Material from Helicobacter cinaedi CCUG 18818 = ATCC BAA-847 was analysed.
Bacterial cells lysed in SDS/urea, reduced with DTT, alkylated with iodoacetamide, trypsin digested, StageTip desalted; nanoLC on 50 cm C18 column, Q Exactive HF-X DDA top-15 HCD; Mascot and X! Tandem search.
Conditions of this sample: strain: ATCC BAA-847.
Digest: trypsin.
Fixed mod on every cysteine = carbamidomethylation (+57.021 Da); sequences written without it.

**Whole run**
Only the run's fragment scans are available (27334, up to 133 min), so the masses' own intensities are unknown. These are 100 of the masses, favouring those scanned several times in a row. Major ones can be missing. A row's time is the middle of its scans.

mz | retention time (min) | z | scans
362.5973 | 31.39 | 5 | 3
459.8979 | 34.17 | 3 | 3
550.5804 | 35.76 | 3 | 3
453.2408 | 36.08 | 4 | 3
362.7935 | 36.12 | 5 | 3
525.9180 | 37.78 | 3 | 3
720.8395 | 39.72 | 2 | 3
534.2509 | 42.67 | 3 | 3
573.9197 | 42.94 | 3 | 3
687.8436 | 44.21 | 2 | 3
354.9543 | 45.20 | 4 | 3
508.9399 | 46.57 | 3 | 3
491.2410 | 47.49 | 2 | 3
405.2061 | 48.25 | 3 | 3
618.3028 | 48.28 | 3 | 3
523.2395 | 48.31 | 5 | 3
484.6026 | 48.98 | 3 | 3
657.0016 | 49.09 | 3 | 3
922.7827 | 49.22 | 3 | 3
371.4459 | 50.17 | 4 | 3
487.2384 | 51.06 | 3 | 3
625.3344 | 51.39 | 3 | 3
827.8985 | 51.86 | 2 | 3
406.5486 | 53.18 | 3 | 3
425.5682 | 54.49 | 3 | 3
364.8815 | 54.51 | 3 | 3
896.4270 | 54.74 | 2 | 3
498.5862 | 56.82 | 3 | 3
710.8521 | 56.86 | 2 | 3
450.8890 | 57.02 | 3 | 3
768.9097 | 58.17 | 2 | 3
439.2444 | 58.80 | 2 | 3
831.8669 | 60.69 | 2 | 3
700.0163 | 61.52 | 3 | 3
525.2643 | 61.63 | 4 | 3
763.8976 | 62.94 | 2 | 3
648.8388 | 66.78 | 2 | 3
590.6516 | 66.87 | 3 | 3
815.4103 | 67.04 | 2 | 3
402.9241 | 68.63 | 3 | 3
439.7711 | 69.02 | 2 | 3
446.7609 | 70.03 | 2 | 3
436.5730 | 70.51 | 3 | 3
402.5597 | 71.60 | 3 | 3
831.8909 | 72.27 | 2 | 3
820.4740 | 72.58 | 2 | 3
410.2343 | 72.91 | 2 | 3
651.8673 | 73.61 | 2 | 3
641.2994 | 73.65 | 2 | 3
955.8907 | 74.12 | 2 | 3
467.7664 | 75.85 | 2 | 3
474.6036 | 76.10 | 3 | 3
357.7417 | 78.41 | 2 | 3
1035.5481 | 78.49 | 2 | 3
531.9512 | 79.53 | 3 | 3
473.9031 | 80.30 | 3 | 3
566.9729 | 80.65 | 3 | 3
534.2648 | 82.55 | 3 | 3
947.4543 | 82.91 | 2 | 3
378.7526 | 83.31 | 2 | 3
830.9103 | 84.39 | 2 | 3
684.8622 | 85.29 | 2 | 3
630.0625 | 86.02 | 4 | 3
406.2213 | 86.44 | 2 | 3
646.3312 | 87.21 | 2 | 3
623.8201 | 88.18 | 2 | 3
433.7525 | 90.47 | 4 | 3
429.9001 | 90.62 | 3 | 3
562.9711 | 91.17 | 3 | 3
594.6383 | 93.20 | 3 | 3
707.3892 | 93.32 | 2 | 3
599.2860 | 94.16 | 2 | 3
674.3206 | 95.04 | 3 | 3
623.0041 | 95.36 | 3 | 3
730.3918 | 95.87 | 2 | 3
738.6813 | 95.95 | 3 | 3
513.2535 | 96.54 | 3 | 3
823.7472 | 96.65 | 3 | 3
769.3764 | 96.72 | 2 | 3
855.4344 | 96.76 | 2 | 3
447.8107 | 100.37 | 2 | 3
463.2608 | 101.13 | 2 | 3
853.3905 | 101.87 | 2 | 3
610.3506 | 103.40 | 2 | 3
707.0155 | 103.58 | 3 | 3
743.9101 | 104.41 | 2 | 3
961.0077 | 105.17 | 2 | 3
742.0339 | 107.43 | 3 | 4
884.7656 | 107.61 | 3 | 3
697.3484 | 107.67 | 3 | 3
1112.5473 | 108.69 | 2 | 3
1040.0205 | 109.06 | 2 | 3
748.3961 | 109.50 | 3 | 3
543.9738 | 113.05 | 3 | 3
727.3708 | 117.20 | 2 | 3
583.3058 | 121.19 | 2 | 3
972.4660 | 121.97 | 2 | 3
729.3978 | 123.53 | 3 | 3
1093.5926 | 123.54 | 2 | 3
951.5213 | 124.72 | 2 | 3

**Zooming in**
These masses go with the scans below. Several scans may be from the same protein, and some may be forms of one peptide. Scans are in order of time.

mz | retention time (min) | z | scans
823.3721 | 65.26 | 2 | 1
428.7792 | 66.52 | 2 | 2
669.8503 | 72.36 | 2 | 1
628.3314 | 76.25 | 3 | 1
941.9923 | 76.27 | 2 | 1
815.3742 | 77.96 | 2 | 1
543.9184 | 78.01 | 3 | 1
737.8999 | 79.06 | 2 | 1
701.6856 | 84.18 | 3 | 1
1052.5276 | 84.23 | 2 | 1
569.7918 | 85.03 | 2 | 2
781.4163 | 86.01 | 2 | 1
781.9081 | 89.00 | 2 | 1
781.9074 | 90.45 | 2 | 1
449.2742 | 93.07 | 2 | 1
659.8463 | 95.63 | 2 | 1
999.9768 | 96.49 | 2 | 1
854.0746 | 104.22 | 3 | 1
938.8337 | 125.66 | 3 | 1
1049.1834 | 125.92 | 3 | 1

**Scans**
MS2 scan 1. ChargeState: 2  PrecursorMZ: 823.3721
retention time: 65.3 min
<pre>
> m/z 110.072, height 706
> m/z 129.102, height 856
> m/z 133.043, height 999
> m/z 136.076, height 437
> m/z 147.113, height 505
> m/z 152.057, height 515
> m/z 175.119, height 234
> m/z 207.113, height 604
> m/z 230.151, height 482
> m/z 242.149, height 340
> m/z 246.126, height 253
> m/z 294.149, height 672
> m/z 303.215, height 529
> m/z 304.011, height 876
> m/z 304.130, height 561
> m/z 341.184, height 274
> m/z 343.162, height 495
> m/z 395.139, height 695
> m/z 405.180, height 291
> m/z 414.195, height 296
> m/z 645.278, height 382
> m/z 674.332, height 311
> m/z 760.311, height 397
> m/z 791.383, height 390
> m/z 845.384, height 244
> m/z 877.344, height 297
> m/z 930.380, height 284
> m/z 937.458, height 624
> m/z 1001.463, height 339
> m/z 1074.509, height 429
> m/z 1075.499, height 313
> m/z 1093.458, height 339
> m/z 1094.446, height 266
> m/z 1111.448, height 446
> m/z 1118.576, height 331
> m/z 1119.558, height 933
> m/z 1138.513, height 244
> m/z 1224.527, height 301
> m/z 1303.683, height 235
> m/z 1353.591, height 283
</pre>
Fragment ions: immonium H (110.072), y1-H2O (129.102), immonium C(cam) (133.043), immonium Y (136.076), y1 (147.113), a2 (207.113), y2-CH4SO (230.151), y2 (294.149), b3 (395.139), y3-NH3 (405.180), b5 (645.278), b6 (760.311), b8-H2O (930.380), y8-CH4SO (937.458), y8 (1001.463), b9-H2O (1093.458), b9 (1111.448), y9 (1138.513), b10 (1224.527)
Putative peptide: SFCLHDSTYLQM(ox)K [0.99]

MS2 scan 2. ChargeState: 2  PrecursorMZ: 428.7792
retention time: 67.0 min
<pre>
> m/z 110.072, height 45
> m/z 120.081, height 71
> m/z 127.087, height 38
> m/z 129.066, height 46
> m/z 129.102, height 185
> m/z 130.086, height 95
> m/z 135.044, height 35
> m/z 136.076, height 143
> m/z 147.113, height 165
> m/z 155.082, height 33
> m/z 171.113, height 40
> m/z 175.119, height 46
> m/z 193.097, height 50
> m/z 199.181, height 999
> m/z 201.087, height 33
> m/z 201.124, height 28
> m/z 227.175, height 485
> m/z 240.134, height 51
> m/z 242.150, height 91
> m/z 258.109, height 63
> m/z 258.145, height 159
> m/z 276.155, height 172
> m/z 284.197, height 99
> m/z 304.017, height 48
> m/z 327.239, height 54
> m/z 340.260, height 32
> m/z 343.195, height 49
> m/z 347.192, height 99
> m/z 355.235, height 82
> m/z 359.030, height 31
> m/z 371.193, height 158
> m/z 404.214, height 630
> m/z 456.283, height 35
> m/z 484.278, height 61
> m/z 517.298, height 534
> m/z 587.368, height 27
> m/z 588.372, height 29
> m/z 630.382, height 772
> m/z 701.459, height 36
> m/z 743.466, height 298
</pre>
Fragment ions: int(GA) (129.066), y1-H2O (129.102), y1-NH3 (130.086), y1 (147.113), int(IG) (171.113), a2 (199.181), int(AE) (201.087), b2 (227.175), int(IGA) (242.150), int(GAE) (258.109), y2-H2O (258.145), y2 (276.155), int(IIG) (284.197), b3 (340.260), y3 (347.192), int(IIGA) (355.235), int(IGAE) (371.193), y4 (404.214), y5 (517.298), y6 (630.382), y7 (743.466)
Putative peptide: ILIIGAEK [0.99]

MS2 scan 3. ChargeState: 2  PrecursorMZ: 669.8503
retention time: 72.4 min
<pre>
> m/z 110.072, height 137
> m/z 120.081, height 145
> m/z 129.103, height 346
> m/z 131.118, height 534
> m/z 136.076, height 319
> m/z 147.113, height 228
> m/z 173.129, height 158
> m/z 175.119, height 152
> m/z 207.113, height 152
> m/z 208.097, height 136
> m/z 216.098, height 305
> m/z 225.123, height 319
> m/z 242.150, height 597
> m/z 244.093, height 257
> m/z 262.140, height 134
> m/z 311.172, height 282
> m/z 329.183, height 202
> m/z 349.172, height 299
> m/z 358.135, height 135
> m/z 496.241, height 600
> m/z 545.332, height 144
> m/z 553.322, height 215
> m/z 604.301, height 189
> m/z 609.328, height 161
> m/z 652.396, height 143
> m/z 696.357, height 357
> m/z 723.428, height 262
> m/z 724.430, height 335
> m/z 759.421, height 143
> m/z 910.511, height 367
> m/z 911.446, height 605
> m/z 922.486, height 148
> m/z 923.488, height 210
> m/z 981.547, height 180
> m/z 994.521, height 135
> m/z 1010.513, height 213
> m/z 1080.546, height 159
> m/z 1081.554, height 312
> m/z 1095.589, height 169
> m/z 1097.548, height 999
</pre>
Fragment ions: immonium F (120.081), y1-H2O (129.103), y1 (147.113), int(QS) (216.098), b2-NH3 (225.123), b2 (242.150), y2 (262.140), b3-H2O (311.172), b3 (329.183), y3 (349.172), y4 (496.241), y11-H2O 2+ (604.301), y5 (609.328), y6 (696.357), y8 (911.446), y9 (1010.513), y10 (1097.548)
Putative peptide: IQSVSQSIFSDK [0.99]

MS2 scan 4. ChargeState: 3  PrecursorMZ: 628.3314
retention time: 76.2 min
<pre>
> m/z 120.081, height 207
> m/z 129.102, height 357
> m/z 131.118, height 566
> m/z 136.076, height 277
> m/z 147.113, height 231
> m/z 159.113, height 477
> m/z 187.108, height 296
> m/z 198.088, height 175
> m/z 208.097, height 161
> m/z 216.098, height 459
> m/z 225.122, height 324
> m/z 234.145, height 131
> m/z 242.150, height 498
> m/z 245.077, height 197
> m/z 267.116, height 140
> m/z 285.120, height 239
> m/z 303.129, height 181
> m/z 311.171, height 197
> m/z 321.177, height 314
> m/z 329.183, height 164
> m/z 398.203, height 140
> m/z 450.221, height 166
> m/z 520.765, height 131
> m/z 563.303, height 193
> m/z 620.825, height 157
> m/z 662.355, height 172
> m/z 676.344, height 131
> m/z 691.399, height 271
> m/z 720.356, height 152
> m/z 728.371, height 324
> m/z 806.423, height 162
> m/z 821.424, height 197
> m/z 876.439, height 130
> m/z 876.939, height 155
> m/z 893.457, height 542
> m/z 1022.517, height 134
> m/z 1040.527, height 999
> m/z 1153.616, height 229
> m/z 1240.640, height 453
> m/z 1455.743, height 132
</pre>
Relative to scan 3, this peptide measures about 544.29 Da heavier. The peaks in common include scan 3's b2, b3 and y1. Shifted by that mass: that scan's y2 to 806.423 (y7 here), y3 to 893.457 (y8 here), y4 to 1040.527 (y9 here), y5 to 1153.616 (y10 here), y6 to 1240.640 (y11 here).
Fragment ions: immonium F (120.081), y1-H2O (129.102), y1 (147.113), int(SV-CO) (159.113), int(SV) (187.108), int(QS-H2O) (198.088), int(QS) (216.098), b2-NH3 (225.122), y2 (234.145), b2 (242.150), int(SQS-H2O) (285.120), int(SQS) (303.129), b3-H2O (311.171), y3 (321.177), b3 (329.183), y4 (450.221), y9 2+ (520.765), y5 (563.303), y11 2+ (620.825), y12-NH3 2+ (676.344), y6 (691.399), y13 2+ (728.371), y7 (806.423), y15 2+ (821.424), y8-NH3 (876.439), y16-NH3 2+ (876.939), y8 (893.457), y9-H2O (1022.517), y9 (1040.527), y10 (1153.616), y11 (1240.640), y13 (1455.743)
Putative peptide: IQSVSQSIFSDKLESSK [0.99]

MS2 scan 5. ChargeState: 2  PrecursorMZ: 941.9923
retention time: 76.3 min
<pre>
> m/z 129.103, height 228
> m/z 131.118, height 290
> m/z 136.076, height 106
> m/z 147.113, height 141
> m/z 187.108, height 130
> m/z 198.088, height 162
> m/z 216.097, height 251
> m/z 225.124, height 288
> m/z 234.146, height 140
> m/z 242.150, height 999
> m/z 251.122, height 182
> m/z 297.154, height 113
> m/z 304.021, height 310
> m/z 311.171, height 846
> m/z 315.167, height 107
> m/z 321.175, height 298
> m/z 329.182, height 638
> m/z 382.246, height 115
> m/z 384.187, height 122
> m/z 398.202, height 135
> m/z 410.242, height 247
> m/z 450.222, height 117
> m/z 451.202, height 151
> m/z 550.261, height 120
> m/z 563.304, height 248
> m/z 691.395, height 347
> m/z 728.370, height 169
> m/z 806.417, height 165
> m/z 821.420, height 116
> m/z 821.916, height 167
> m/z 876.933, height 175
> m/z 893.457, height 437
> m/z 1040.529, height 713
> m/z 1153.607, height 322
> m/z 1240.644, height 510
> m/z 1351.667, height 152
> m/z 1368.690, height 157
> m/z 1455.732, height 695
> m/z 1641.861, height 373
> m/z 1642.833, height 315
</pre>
The same neutral mass as scan 4, in a different charge state and at about the same time. Shared peaks include that scan's y7, y8, y9, y10, y11, y13, y13 2+ and y15 2+.
Fragment ions: y1-H2O (129.103), y1 (147.113), int(SV) (187.108), int(QS-H2O) (198.088), int(QS) (216.097), b2-NH3 (225.124), y2 (234.146), b2 (242.150), int(QSV-H2O) (297.154), b3-H2O (311.171), int(QSV) (315.167), y3 (321.175), b3 (329.182), b4-H2O (410.242), y4 (450.222), y5 (563.304), y6 (691.395), y13 2+ (728.370), y7 (806.417), y15 2+ (821.420), y15 2+ iso1 (821.916), y16-NH3 2+ (876.933), y8 (893.457), y9 (1040.529), y10 (1153.607), y11 (1240.644), y12-NH3 (1351.667), y12 (1368.690), y13 (1455.732)
Putative peptide: IQSVSQSIFSDKLESSK [0.99]

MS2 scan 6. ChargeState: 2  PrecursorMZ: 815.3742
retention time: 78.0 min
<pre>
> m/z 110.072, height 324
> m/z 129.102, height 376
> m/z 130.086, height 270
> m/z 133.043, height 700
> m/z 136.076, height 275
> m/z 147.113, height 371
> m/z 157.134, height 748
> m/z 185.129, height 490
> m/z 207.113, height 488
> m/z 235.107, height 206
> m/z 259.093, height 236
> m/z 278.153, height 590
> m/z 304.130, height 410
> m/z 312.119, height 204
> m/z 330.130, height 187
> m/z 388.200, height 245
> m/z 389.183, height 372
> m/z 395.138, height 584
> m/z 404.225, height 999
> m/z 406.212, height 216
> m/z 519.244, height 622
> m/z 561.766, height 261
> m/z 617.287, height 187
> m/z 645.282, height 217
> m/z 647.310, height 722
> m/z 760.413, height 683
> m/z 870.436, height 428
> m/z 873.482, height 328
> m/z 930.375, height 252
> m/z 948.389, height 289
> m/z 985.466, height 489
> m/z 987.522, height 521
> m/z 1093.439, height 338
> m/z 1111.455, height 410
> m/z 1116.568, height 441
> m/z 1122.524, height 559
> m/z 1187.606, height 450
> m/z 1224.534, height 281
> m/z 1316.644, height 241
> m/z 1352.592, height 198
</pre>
Compared with scan 1, this peptide measures about 16.00 Da lighter. Recurring here: scan 1's b3, b5, b9, b10 and y1. Moved by the same mass: scan 1's y2 to 278.153, y8 to 985.466, y9 to 1122.524.
Fragment ions: immonium H (110.072), y1-H2O (129.102), y1-NH3 (130.086), immonium C(cam) (133.043), immonium Y (136.076), y1 (147.113), a2 (207.113), b2 (235.107), y2 (278.153), y3-H2O (388.200), y3-NH3 (389.183), b3 (395.138), y3 (406.212), y9 2+ (561.766), a5 (617.287), b5 (645.282), y7 (870.436), b8-H2O (930.375), b8 (948.389), y8 (985.466), b9-H2O (1093.439), b9 (1111.455), y9 (1122.524), b10 (1224.534), b11 (1352.592)
Putative peptide: SFCLHDSTYLQMK [0.99]

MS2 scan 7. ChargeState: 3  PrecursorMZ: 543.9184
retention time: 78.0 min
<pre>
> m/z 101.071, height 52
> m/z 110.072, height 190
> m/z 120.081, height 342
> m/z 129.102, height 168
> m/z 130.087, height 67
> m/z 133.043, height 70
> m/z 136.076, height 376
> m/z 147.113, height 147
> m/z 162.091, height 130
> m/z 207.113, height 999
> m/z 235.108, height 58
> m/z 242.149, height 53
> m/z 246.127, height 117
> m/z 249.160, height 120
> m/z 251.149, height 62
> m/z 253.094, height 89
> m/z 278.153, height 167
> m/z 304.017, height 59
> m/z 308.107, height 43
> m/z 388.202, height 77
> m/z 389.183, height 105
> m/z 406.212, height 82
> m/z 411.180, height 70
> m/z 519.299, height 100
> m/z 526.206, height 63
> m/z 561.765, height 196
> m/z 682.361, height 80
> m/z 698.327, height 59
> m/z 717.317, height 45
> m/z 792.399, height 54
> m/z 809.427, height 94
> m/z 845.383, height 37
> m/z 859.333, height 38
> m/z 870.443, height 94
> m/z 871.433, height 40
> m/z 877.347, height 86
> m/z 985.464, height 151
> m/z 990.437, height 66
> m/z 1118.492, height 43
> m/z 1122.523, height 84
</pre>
Same neutral mass as scan 6, in a different charge state and at about the same time. The peaks in common include scan 6's b2, y1, y2, y3, y7, y8, y9 and y9 2+.
Fragment ions: immonium Q (101.071), immonium H (110.072), immonium F (120.081), y1-H2O (129.102), y1-NH3 (130.087), immonium C(cam) (133.043), immonium Y (136.076), y1 (147.113), a2 (207.113), b2 (235.108), int(LQ) (242.149), int(LH) (251.149), int(HD) (253.094), y2 (278.153), int(FC) (308.107), y3-H2O (388.202), y3-NH3 (389.183), y3 (406.212), int(CLH) (411.180), y4 (519.299), int(CLHD) (526.206), y9 2+ (561.765), y5 (682.361), y11 2+ (698.327), y7 (870.443), y8 (985.464), y9 (1122.523)
Putative peptide: SFCLHDSTYLQMK [0.99]

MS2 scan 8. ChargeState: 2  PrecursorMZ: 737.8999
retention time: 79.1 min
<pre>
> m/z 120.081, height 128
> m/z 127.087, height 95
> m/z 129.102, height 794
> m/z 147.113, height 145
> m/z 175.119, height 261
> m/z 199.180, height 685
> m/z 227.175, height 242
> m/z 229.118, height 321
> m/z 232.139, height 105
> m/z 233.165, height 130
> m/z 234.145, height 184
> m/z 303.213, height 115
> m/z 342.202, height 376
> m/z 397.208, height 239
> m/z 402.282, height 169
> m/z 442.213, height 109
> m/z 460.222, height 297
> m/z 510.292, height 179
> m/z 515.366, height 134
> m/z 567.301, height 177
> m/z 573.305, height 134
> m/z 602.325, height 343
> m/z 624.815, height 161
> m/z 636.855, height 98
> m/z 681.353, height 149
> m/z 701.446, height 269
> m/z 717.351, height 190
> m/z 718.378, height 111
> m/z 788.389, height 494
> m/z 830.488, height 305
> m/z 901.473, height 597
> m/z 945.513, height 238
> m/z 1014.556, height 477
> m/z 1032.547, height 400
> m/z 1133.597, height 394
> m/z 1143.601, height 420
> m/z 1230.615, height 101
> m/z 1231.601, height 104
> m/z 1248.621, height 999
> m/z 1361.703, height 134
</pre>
Fragment ions: y1 (175.119), a2 (199.180), b2 (227.175), int(LD) (229.118), y2 (303.213), b3 (342.202), y3 (402.282), y4 (515.366), y9 2+ (567.301), y10 2+ (624.815), y11 2+ (681.353), y5 (701.446), y6 (830.488), y7 (945.513), y8 (1032.547), y9 (1133.597), y10-H2O (1230.615), y10-NH3 (1231.601), y10 (1248.621), y11 (1361.703)
Putative peptide: ILDTSDEWIVKR [0.99]
Looks chimeric with: AMKEILADIQEGR, 2+, precursor 737.39. Ions: y2 (232.139), b4 (460.222), b5 (573.305), y5 (602.325), y6 (717.351), y7 (788.389), y8 (901.473), y9 (1014.556), y10 (1143.601)

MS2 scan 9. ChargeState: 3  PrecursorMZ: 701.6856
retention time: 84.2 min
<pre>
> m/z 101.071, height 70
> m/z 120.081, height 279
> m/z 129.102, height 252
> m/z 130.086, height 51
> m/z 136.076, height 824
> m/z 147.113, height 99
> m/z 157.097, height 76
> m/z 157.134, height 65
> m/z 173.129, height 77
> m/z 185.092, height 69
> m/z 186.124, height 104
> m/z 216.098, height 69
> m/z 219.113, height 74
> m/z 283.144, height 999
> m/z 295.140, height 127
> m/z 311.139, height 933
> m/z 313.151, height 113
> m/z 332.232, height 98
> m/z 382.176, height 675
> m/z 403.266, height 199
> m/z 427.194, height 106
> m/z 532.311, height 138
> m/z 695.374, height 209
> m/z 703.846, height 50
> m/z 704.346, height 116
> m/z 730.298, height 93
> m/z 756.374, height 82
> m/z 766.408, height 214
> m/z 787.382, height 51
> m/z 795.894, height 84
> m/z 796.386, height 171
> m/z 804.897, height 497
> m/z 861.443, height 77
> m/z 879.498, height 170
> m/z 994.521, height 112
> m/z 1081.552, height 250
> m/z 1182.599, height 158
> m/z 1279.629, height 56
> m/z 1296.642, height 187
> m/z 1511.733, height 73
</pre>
Fragment ions: immonium Q (101.071), immonium F (120.081), y1-H2O (129.102), y1-NH3 (130.086), immonium Y (136.076), y1 (147.113), int(PS-CO) (157.097), int(PS) (185.092), int(GK) (186.124), int(SQ) (216.098), int(FA) (219.113), a2 (283.144), int(PSQ-H2O) (295.140), b2 (311.139), int(PSQ) (313.151), y3 (332.232), b3 (382.176), y4 (403.266), int(PSQN) (427.194), y5 (532.311), y6 (695.374), y13-H2O 2+ (703.846), y13-NH3 2+ (704.346), y14 2+ (756.374), y7 (766.408), y15-H2O 2+ (795.894), y15-NH3 2+ (796.386), y15 2+ (804.897), y16 2+ (861.443), y8 (879.498), y9 (994.521), y10 (1081.552), y11 (1182.599), y12 (1296.642), y14 (1511.733)
Putative peptide: YFALPSQNTSDLAYEAGKK [0.99]

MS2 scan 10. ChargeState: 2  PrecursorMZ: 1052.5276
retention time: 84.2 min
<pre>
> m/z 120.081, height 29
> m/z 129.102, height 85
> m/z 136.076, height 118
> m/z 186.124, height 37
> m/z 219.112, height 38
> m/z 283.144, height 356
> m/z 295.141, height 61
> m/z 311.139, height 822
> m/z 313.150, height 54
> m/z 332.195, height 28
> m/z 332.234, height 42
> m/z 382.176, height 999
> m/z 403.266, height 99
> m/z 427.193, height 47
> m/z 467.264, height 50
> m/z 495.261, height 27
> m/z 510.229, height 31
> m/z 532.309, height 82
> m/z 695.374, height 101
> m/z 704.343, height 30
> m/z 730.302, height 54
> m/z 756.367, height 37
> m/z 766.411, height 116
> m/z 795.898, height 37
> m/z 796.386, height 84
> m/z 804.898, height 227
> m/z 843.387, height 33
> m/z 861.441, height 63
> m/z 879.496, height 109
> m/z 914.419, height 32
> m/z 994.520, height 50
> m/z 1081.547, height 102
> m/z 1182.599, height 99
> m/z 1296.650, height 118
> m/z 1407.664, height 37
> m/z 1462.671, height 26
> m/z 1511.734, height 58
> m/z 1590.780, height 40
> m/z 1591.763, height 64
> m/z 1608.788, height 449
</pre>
Fragment ions: immonium F (120.081), y1-H2O (129.102), immonium Y (136.076), int(GK) (186.124), int(FA) (219.112), a2 (283.144), int(PSQ-H2O) (295.141), b2 (311.139), int(PSQ) (313.150), int(FAL) (332.195), b3 (382.176), y4 (403.266), int(PSQN) (427.193), a4 (467.264), b4 (495.261), y5 (532.309), y6 (695.374), y13-NH3 2+ (704.343), y14 2+ (756.367), y7 (766.411), y15-H2O 2+ (795.898), y15-NH3 2+ (796.386), y15 2+ (804.898), y16 2+ (861.441), y8 (879.496), y9 (994.520), y10 (1081.547), y11 (1182.599), y12 (1296.650), y13-NH3 (1407.664), y14 (1511.734), y15-H2O (1590.780), y15-NH3 (1591.763), y15 (1608.788)
Putative peptide: YFALPSQNTSDLAYEAGKK with an M+1 precursor [0.99]

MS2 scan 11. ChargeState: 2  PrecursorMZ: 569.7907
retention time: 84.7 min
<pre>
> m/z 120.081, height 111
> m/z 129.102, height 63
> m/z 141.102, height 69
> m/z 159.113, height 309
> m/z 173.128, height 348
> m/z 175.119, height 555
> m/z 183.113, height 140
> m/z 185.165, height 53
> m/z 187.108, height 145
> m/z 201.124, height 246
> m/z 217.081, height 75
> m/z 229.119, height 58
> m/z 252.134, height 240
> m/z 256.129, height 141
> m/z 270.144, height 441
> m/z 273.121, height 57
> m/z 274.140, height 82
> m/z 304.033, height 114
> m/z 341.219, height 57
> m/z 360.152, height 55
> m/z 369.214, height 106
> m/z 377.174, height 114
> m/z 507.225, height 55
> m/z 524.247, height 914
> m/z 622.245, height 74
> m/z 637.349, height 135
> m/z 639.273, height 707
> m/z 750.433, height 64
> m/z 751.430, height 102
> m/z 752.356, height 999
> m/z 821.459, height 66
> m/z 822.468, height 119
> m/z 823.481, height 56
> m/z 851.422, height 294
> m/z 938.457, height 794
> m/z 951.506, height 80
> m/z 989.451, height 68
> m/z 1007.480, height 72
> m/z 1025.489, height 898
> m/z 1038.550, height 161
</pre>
Fragment ions: immonium F (120.081), int(SV-CO) (159.113), a2 (173.128), y1 (175.119), b2-H2O (183.113), int(SV) (187.108), b2 (201.124), int(LD) (229.119), int(SSV-H2O) (256.129), b3-H2O (270.144), y2-NH3 (273.121), int(SSV) (274.140), y3-NH3 (360.152), b4-H2O (369.214), y3 (377.174), y4-NH3 (507.225), y4 (524.247), y5-NH3 (622.245), y5 (639.273), y6 (752.356), y7 (851.422), y8 (938.457), y9-H2O (1007.480), y9 (1025.489)
Putative peptide: ISSVLDFSDR [0.99]

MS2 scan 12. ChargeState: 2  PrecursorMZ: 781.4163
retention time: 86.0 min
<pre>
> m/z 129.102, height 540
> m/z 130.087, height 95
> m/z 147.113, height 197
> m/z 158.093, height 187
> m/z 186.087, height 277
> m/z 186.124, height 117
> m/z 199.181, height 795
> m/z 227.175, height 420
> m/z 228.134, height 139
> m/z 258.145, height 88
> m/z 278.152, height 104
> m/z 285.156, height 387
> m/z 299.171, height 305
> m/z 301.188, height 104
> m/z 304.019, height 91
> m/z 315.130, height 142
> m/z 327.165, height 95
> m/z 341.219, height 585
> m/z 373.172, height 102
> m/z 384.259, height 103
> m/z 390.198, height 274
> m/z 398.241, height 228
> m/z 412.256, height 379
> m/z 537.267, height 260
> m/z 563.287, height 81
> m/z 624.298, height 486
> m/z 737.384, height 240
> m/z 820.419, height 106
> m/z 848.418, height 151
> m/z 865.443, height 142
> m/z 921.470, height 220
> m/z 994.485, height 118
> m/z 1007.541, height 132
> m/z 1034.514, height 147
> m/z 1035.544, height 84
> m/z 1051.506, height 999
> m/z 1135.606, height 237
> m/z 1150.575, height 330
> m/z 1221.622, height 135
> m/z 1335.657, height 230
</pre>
Fragment ions: y1-H2O (129.102), y1-NH3 (130.087), y1 (147.113), int(NA-CO) (158.093), int(NA) (186.087), a2 (199.181), b2 (227.175), int(IN) (228.134), y2-H2O (258.145), int(NAV) (285.156), int(INA) (299.171), int(GEQ) (315.130), b3 (341.219), y3-NH3 (373.172), a4 (384.259), y3 (390.198), int(INAV) (398.241), b4 (412.256), y4 (537.267), y5 (624.298), y6 (737.384), y7-NH3 (848.418), y7 (865.443), y8 (994.485), y9 (1051.506), y10 (1150.575), y11 (1221.622), y12 (1335.657)
Putative peptide: IINAVGEQLSFNEK [0.99]
Looks chimeric with: GKGALTLTGSLGEVMK, 2+, precursor 781.44. Ions: b2 (186.124), y2 (278.152), y5 (563.287), y8 (820.419), y9 (921.470), y11 (1135.606)

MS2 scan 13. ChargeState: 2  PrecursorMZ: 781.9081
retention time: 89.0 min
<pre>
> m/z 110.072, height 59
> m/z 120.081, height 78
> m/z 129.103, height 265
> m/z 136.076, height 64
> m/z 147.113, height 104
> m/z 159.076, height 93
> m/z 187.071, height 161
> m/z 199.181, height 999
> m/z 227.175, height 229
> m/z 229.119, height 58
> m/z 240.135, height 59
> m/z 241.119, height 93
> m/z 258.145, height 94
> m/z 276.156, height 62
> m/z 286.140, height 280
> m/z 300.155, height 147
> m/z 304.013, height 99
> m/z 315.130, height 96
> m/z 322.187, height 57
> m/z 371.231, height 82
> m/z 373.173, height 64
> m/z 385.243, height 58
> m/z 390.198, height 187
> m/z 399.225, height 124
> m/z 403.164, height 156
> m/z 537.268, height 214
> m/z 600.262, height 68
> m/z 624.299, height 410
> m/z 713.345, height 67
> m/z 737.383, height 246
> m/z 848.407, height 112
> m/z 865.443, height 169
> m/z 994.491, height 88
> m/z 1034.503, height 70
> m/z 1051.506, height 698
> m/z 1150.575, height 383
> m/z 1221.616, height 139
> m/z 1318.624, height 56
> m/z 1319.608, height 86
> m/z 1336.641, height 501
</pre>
Against scan 12, the neutral mass is about 0.98 Da heavier. Recurring here: that scan's y4, y5, y6, y7, y8, y9, y10 and y11. Moved by the same mass: that scan's y12 to 1336.641.
Fragment ions: immonium F (120.081), y1-H2O (129.103), y1 (147.113), int(N(deam)A-CO) (159.076), int(N(deam)A) (187.071), a2 (199.181), b2 (227.175), int(IN(deam)) (229.119), y2-H2O (258.145), y2 (276.156), int(N(deam)AV) (286.140), int(IN(deam)A) (300.155), int(GEQ) (315.130), y3-NH3 (373.173), y3 (390.198), int(IN(deam)AV) (399.225), y4 (537.268), y5 (624.299), y6 (737.383), y7 (865.443), y8 (994.491), y9 (1051.506), y10 (1150.575), y11 (1221.616), y12-H2O (1318.624), y12-NH3 (1319.608), y12 (1336.641)
Putative peptide: IIN(deam)AVGEQLSFNEK [0.99]

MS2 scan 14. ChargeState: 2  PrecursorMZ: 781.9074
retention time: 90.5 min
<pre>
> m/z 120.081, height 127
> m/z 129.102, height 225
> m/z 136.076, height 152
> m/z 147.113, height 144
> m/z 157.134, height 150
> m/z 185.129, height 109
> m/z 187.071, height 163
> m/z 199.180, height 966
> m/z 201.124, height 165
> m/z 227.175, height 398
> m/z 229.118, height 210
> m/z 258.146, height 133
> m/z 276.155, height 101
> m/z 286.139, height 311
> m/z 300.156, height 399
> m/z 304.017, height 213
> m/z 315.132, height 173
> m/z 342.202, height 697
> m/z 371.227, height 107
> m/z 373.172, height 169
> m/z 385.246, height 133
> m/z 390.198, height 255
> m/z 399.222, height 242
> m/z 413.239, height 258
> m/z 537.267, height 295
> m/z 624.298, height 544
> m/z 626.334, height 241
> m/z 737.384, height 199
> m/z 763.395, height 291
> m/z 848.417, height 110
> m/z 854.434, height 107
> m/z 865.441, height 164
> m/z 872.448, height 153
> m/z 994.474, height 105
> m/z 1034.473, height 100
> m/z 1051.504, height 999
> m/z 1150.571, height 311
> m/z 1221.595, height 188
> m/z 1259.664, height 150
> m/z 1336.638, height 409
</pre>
Same precursor as scan 13. Shared peaks include that scan's y4, y5, y6, y7, y8, y9, y10 and y12.
Fragment ions: immonium F (120.081), y1-H2O (129.102), y1 (147.113), int(N(deam)A) (187.071), a2 (199.180), int(LS) (201.124), b2 (227.175), int(IN(deam)) (229.118), y2-H2O (258.146), y2 (276.155), int(N(deam)AV) (286.139), int(IN(deam)A) (300.156), int(GEQ) (315.132), b3 (342.202), y3-NH3 (373.172), a4 (385.246), y3 (390.198), int(IN(deam)AV) (399.222), b4 (413.239), y4 (537.267), y5 (624.298), y6 (737.384), y7-NH3 (848.417), y7 (865.441), y8 (994.474), y9-NH3 (1034.473), y9 (1051.504), y10 (1150.571), y12 (1336.638)
Putative peptide: IIN(deam)AVGEQLSFNEK [0.99]

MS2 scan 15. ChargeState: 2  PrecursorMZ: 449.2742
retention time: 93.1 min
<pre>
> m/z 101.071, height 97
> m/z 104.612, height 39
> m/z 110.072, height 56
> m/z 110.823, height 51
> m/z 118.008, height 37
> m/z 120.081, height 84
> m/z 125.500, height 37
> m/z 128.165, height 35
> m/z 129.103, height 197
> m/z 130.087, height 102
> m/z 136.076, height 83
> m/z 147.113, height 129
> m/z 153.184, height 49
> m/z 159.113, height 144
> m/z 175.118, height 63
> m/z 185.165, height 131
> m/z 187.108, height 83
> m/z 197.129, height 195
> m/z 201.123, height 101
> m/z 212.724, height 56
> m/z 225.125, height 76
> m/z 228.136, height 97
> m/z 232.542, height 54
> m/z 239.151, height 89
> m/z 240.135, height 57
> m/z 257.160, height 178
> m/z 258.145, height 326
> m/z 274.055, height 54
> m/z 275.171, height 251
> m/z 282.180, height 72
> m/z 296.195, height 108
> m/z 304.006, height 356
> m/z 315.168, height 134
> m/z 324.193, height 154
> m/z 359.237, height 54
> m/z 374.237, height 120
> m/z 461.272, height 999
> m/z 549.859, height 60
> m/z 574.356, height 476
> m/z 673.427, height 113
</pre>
Fragment ions: immonium Q (101.071), y1-H2O (129.103), y1-NH3 (130.087), y1 (147.113), int(SV-CO) (159.113), int(SV) (187.108), a2 (197.129), int(IS) (201.123), b2 (225.125), int(VQ) (228.136), y2-H2O (257.160), y2-NH3 (258.145), y2 (275.171), a3 (296.195), int(SVQ) (315.168), b3 (324.193), y3 (374.237), y4 (461.272), y5 (574.356), y6 (673.427)
Putative peptide: (pyro)-QLVISVQK [0.99]

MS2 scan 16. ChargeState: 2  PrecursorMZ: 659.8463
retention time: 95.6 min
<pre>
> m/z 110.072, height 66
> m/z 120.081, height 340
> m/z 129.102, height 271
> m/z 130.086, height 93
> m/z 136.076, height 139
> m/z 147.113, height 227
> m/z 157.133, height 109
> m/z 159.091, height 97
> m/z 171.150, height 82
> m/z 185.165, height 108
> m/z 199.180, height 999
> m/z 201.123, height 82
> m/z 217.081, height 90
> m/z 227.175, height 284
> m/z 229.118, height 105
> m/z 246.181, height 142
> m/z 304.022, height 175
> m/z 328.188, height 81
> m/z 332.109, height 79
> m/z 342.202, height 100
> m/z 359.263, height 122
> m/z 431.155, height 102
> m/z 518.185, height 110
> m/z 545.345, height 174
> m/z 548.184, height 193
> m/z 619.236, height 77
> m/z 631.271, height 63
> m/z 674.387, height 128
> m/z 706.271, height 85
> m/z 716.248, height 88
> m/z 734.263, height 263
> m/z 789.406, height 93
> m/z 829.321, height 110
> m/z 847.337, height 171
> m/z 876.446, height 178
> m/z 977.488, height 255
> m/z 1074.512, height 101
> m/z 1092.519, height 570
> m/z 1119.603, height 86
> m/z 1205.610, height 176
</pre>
Compared with scan 8, the neutral mass is about 156.11 Da lighter. Shared peaks include that scan's b2 and b3. Shifted by that mass: scan 8's y3 to 246.181 (y2 here), y4 to 359.263 (y3 here), y5 to 545.345 (y4 here), y6 to 674.387 (y5 here), y7 to 789.406 (y6 here).
Fragment ions: y1-H2O (129.102), y1-NH3 (130.086), y1 (147.113), immonium W (159.091), a2 (199.180), int(LD-CO) (201.123), int(DT) (217.081), b2 (227.175), int(LD) (229.118), y2 (246.181), int(SDE) (332.109), b3 (342.202), y3 (359.263), int(DEW) (431.155), int(SDEW) (518.185), y4 (545.345), y5 (674.387), y6 (789.406), y7 (876.446), y8 (977.488), y9-H2O (1074.512), y9 (1092.519), y10 (1205.610)
Putative peptide: ILDTSDEWIVK [0.99]

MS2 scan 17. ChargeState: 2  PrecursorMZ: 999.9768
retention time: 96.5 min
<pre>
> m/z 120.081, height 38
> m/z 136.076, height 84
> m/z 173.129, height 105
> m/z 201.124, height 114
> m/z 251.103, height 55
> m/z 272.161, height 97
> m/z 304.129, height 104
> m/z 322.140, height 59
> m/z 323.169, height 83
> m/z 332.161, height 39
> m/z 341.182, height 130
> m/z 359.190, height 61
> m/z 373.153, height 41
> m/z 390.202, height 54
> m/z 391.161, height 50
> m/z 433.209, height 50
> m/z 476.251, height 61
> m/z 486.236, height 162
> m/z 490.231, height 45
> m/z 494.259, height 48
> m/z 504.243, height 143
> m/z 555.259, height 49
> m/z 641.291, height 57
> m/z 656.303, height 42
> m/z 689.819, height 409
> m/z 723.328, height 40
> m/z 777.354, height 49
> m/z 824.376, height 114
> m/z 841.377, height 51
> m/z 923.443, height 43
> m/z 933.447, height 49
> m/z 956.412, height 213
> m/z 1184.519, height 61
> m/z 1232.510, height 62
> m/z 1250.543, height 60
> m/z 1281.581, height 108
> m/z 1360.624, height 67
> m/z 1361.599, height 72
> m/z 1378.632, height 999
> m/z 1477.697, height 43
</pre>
Fragment ions: immonium F (120.081), immonium Y (136.076), a2 (173.129), b2 (201.124), int(SY) (251.103), b3 (272.161), int(ASY-H2O) (304.129), int(ASY) (322.140), b4-H2O (341.182), b4 (359.190), b5-H2O (504.243), int(PPTCV) (555.259), y11 2+ (641.291), int(PPTCVT) (656.303), y12 2+ (689.819), y6 (723.328), y7 (824.376), y8 (923.443), y10 (1184.519), y11 (1281.581), y12-H2O (1360.624), y12-NH3 (1361.599), y12 (1378.632), y13 (1477.697)
Putative peptide: SIASYVPPTCVTNADFEK [0.98]

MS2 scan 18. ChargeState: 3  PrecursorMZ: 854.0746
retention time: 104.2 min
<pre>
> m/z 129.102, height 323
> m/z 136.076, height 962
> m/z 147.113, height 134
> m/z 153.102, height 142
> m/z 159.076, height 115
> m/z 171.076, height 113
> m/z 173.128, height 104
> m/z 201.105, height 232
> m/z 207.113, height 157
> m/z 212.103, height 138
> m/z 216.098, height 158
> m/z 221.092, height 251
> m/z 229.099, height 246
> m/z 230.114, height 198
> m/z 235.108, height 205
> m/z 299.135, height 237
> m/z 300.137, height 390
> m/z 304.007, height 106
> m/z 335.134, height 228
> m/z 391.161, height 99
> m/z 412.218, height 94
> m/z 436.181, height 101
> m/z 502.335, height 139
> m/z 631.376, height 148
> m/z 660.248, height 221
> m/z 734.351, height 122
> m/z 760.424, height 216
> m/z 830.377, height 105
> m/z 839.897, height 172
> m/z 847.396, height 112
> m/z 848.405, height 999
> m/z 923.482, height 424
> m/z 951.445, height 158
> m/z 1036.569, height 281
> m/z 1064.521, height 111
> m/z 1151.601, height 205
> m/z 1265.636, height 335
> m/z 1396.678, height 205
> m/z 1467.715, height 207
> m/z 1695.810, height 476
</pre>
Fragment ions: y1-H2O (129.102), immonium Y (136.076), y1 (147.113), int(SA) (159.076), int(PM-CO) (201.105), int(SAA-H2O) (212.103), int(NT) (216.098), b2 (221.092), int(PM) (229.099), int(SAA) (230.114), int(PMA) (300.137), b3 (335.134), b4 (436.181), y4 (502.335), y5 (631.376), int(PMAMND) (660.248), y12 2+ (734.351), y6 (760.424), y14-NH3 2+ (839.897), b9-H2O (847.396), y14 2+ (848.405), y7 (923.482), y8 (1036.569), y9 (1151.601), y10 (1265.636), y11 (1396.678), y12 (1467.715), y14 (1695.810)
Putative peptide: YGNTSAASIPMAMNDLYEENKLK [0.99]

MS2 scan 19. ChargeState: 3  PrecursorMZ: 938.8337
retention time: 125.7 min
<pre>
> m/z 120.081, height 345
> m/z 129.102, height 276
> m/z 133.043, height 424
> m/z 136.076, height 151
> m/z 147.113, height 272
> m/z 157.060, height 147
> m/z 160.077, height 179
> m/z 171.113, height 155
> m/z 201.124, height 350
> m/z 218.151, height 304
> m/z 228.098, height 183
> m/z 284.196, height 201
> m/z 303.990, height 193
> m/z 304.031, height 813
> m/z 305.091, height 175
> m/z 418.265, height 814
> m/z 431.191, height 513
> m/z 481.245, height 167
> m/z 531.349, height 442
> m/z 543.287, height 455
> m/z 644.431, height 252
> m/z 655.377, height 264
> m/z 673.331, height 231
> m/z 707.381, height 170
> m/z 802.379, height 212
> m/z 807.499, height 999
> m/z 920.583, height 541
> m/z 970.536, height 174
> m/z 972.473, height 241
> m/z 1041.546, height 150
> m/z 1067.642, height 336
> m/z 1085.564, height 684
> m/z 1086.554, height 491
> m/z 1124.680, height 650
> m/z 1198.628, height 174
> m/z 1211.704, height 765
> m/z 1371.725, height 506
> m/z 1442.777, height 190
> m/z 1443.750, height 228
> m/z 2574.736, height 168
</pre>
Fragment ions: immonium F (120.081), y1-H2O (129.102), immonium C(cam) (133.043), immonium Y (136.076), y1 (147.113), b2 (171.113), y2-NH3 (201.124), y2 (218.151), b3 (284.196), int(CSG) (305.091), y4 (418.265), int(PAFD) (431.191), int(GFIY) (481.245), y5 (531.349), b10 2+ (543.287), y6 (644.431), b6 (655.377), b15 2+ (802.379), y7 (807.499), y8 (920.583), b9 (970.536), y9 (1067.642), b10 (1085.564), y10 (1124.680), b11 (1198.628), y11 (1211.704), y12 (1371.725), y13 (1442.777), b14 (1443.750)
Putative peptide: LGIENKPAFDISSACSGFIYLLSLAK [0.99]

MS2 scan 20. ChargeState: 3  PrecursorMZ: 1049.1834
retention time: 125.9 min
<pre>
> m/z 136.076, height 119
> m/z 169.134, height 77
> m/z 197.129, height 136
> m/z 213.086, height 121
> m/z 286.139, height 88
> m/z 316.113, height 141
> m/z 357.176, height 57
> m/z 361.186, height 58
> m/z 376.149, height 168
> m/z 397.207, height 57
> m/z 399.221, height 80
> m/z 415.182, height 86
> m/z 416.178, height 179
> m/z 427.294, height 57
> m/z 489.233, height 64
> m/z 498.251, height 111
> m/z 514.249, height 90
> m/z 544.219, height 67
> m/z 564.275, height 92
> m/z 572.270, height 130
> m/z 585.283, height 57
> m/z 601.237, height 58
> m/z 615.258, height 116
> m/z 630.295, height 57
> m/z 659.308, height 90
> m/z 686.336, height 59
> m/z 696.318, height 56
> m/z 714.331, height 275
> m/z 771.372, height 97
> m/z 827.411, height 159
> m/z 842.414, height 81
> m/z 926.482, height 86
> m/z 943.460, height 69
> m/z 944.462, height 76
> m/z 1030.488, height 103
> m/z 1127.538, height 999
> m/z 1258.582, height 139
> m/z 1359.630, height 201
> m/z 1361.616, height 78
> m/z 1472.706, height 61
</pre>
Fragment ions: immonium Y (136.076), int(PD) (213.086), int(DAV) (286.139), b3 (316.113), int(PSTA) (357.176), int(PDY) (376.149), y3 (397.207), int(IDAV) (399.221), int(DIDA) (415.182), int(PDYL) (489.233), y4 (498.251), b5 (544.219), y10 2+ (564.275), b6 (615.258), int(PSTACI) (630.295), a7 (686.336), b7-H2O (696.318), b7 (714.331), y6 (771.372), b8 (827.411), y7 (842.414), b9 (926.482), y8 (943.460), y8 iso1 (944.462), y9 (1030.488), y10 (1127.538), y11 (1258.582), y12 (1359.630), y13 (1472.706)
Putative peptide: AEDIDAVIVATLSPDYLTMPSTACITSYK [0.99]

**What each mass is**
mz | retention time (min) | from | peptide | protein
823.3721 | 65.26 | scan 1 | SFCLHDSTYLQM(ox)K | fabH
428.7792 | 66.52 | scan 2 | ILIIGAEK | fabH
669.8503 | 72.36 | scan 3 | IQSVSQSIFSDK | fabH
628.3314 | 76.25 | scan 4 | IQSVSQSIFSDKLESSK | fabH
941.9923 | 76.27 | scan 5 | IQSVSQSIFSDKLESSK | fabH
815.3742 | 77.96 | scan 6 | SFCLHDSTYLQMK | fabH
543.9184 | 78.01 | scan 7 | SFCLHDSTYLQMK | fabH
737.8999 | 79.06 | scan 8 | ILDTSDEWIVKR | fabH
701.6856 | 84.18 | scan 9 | YFALPSQNTSDLAYEAGKK | fabH
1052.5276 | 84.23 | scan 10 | YFALPSQNTSDLAYEAGKK with an M+1 precursor | fabH
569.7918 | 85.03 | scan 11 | ISSVLDFSDR | fabH
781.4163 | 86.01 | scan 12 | IINAVGEQLSFNEK | fabH
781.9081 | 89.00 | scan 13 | IIN(deam)AVGEQLSFNEK | fabH
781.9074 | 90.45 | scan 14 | IIN(deam)AVGEQLSFNEK | fabH
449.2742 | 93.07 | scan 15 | (pyro)-QLVISVQK | fabH
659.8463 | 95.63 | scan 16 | ILDTSDEWIVK | fabH
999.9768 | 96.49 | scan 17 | SIASYVPPTCVTNADFEK | fabH
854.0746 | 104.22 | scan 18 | YGNTSAASIPMAMNDLYEENKLK | fabH
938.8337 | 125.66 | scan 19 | LGIENKPAFDISSACSGFIYLLSLAK | fabH
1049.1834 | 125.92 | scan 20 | AEDIDAVIVATLSPDYLTMPSTACITSYK | fabH

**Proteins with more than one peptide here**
- Scans 1, 2, 3, 4, 5, 6, 7, 8, 9, 10, 11, 12, 13, 14, 15, 16, 17, 18, 19 and 20: 14 peptides of Beta-ketoacyl-[acyl-carrier-protein] synthase III (fabH, A0AAI8QI15). These scans cover residues 8-37, 44-62, 71-125, 136-153, 198-227 and 269-313 of its 351 residues.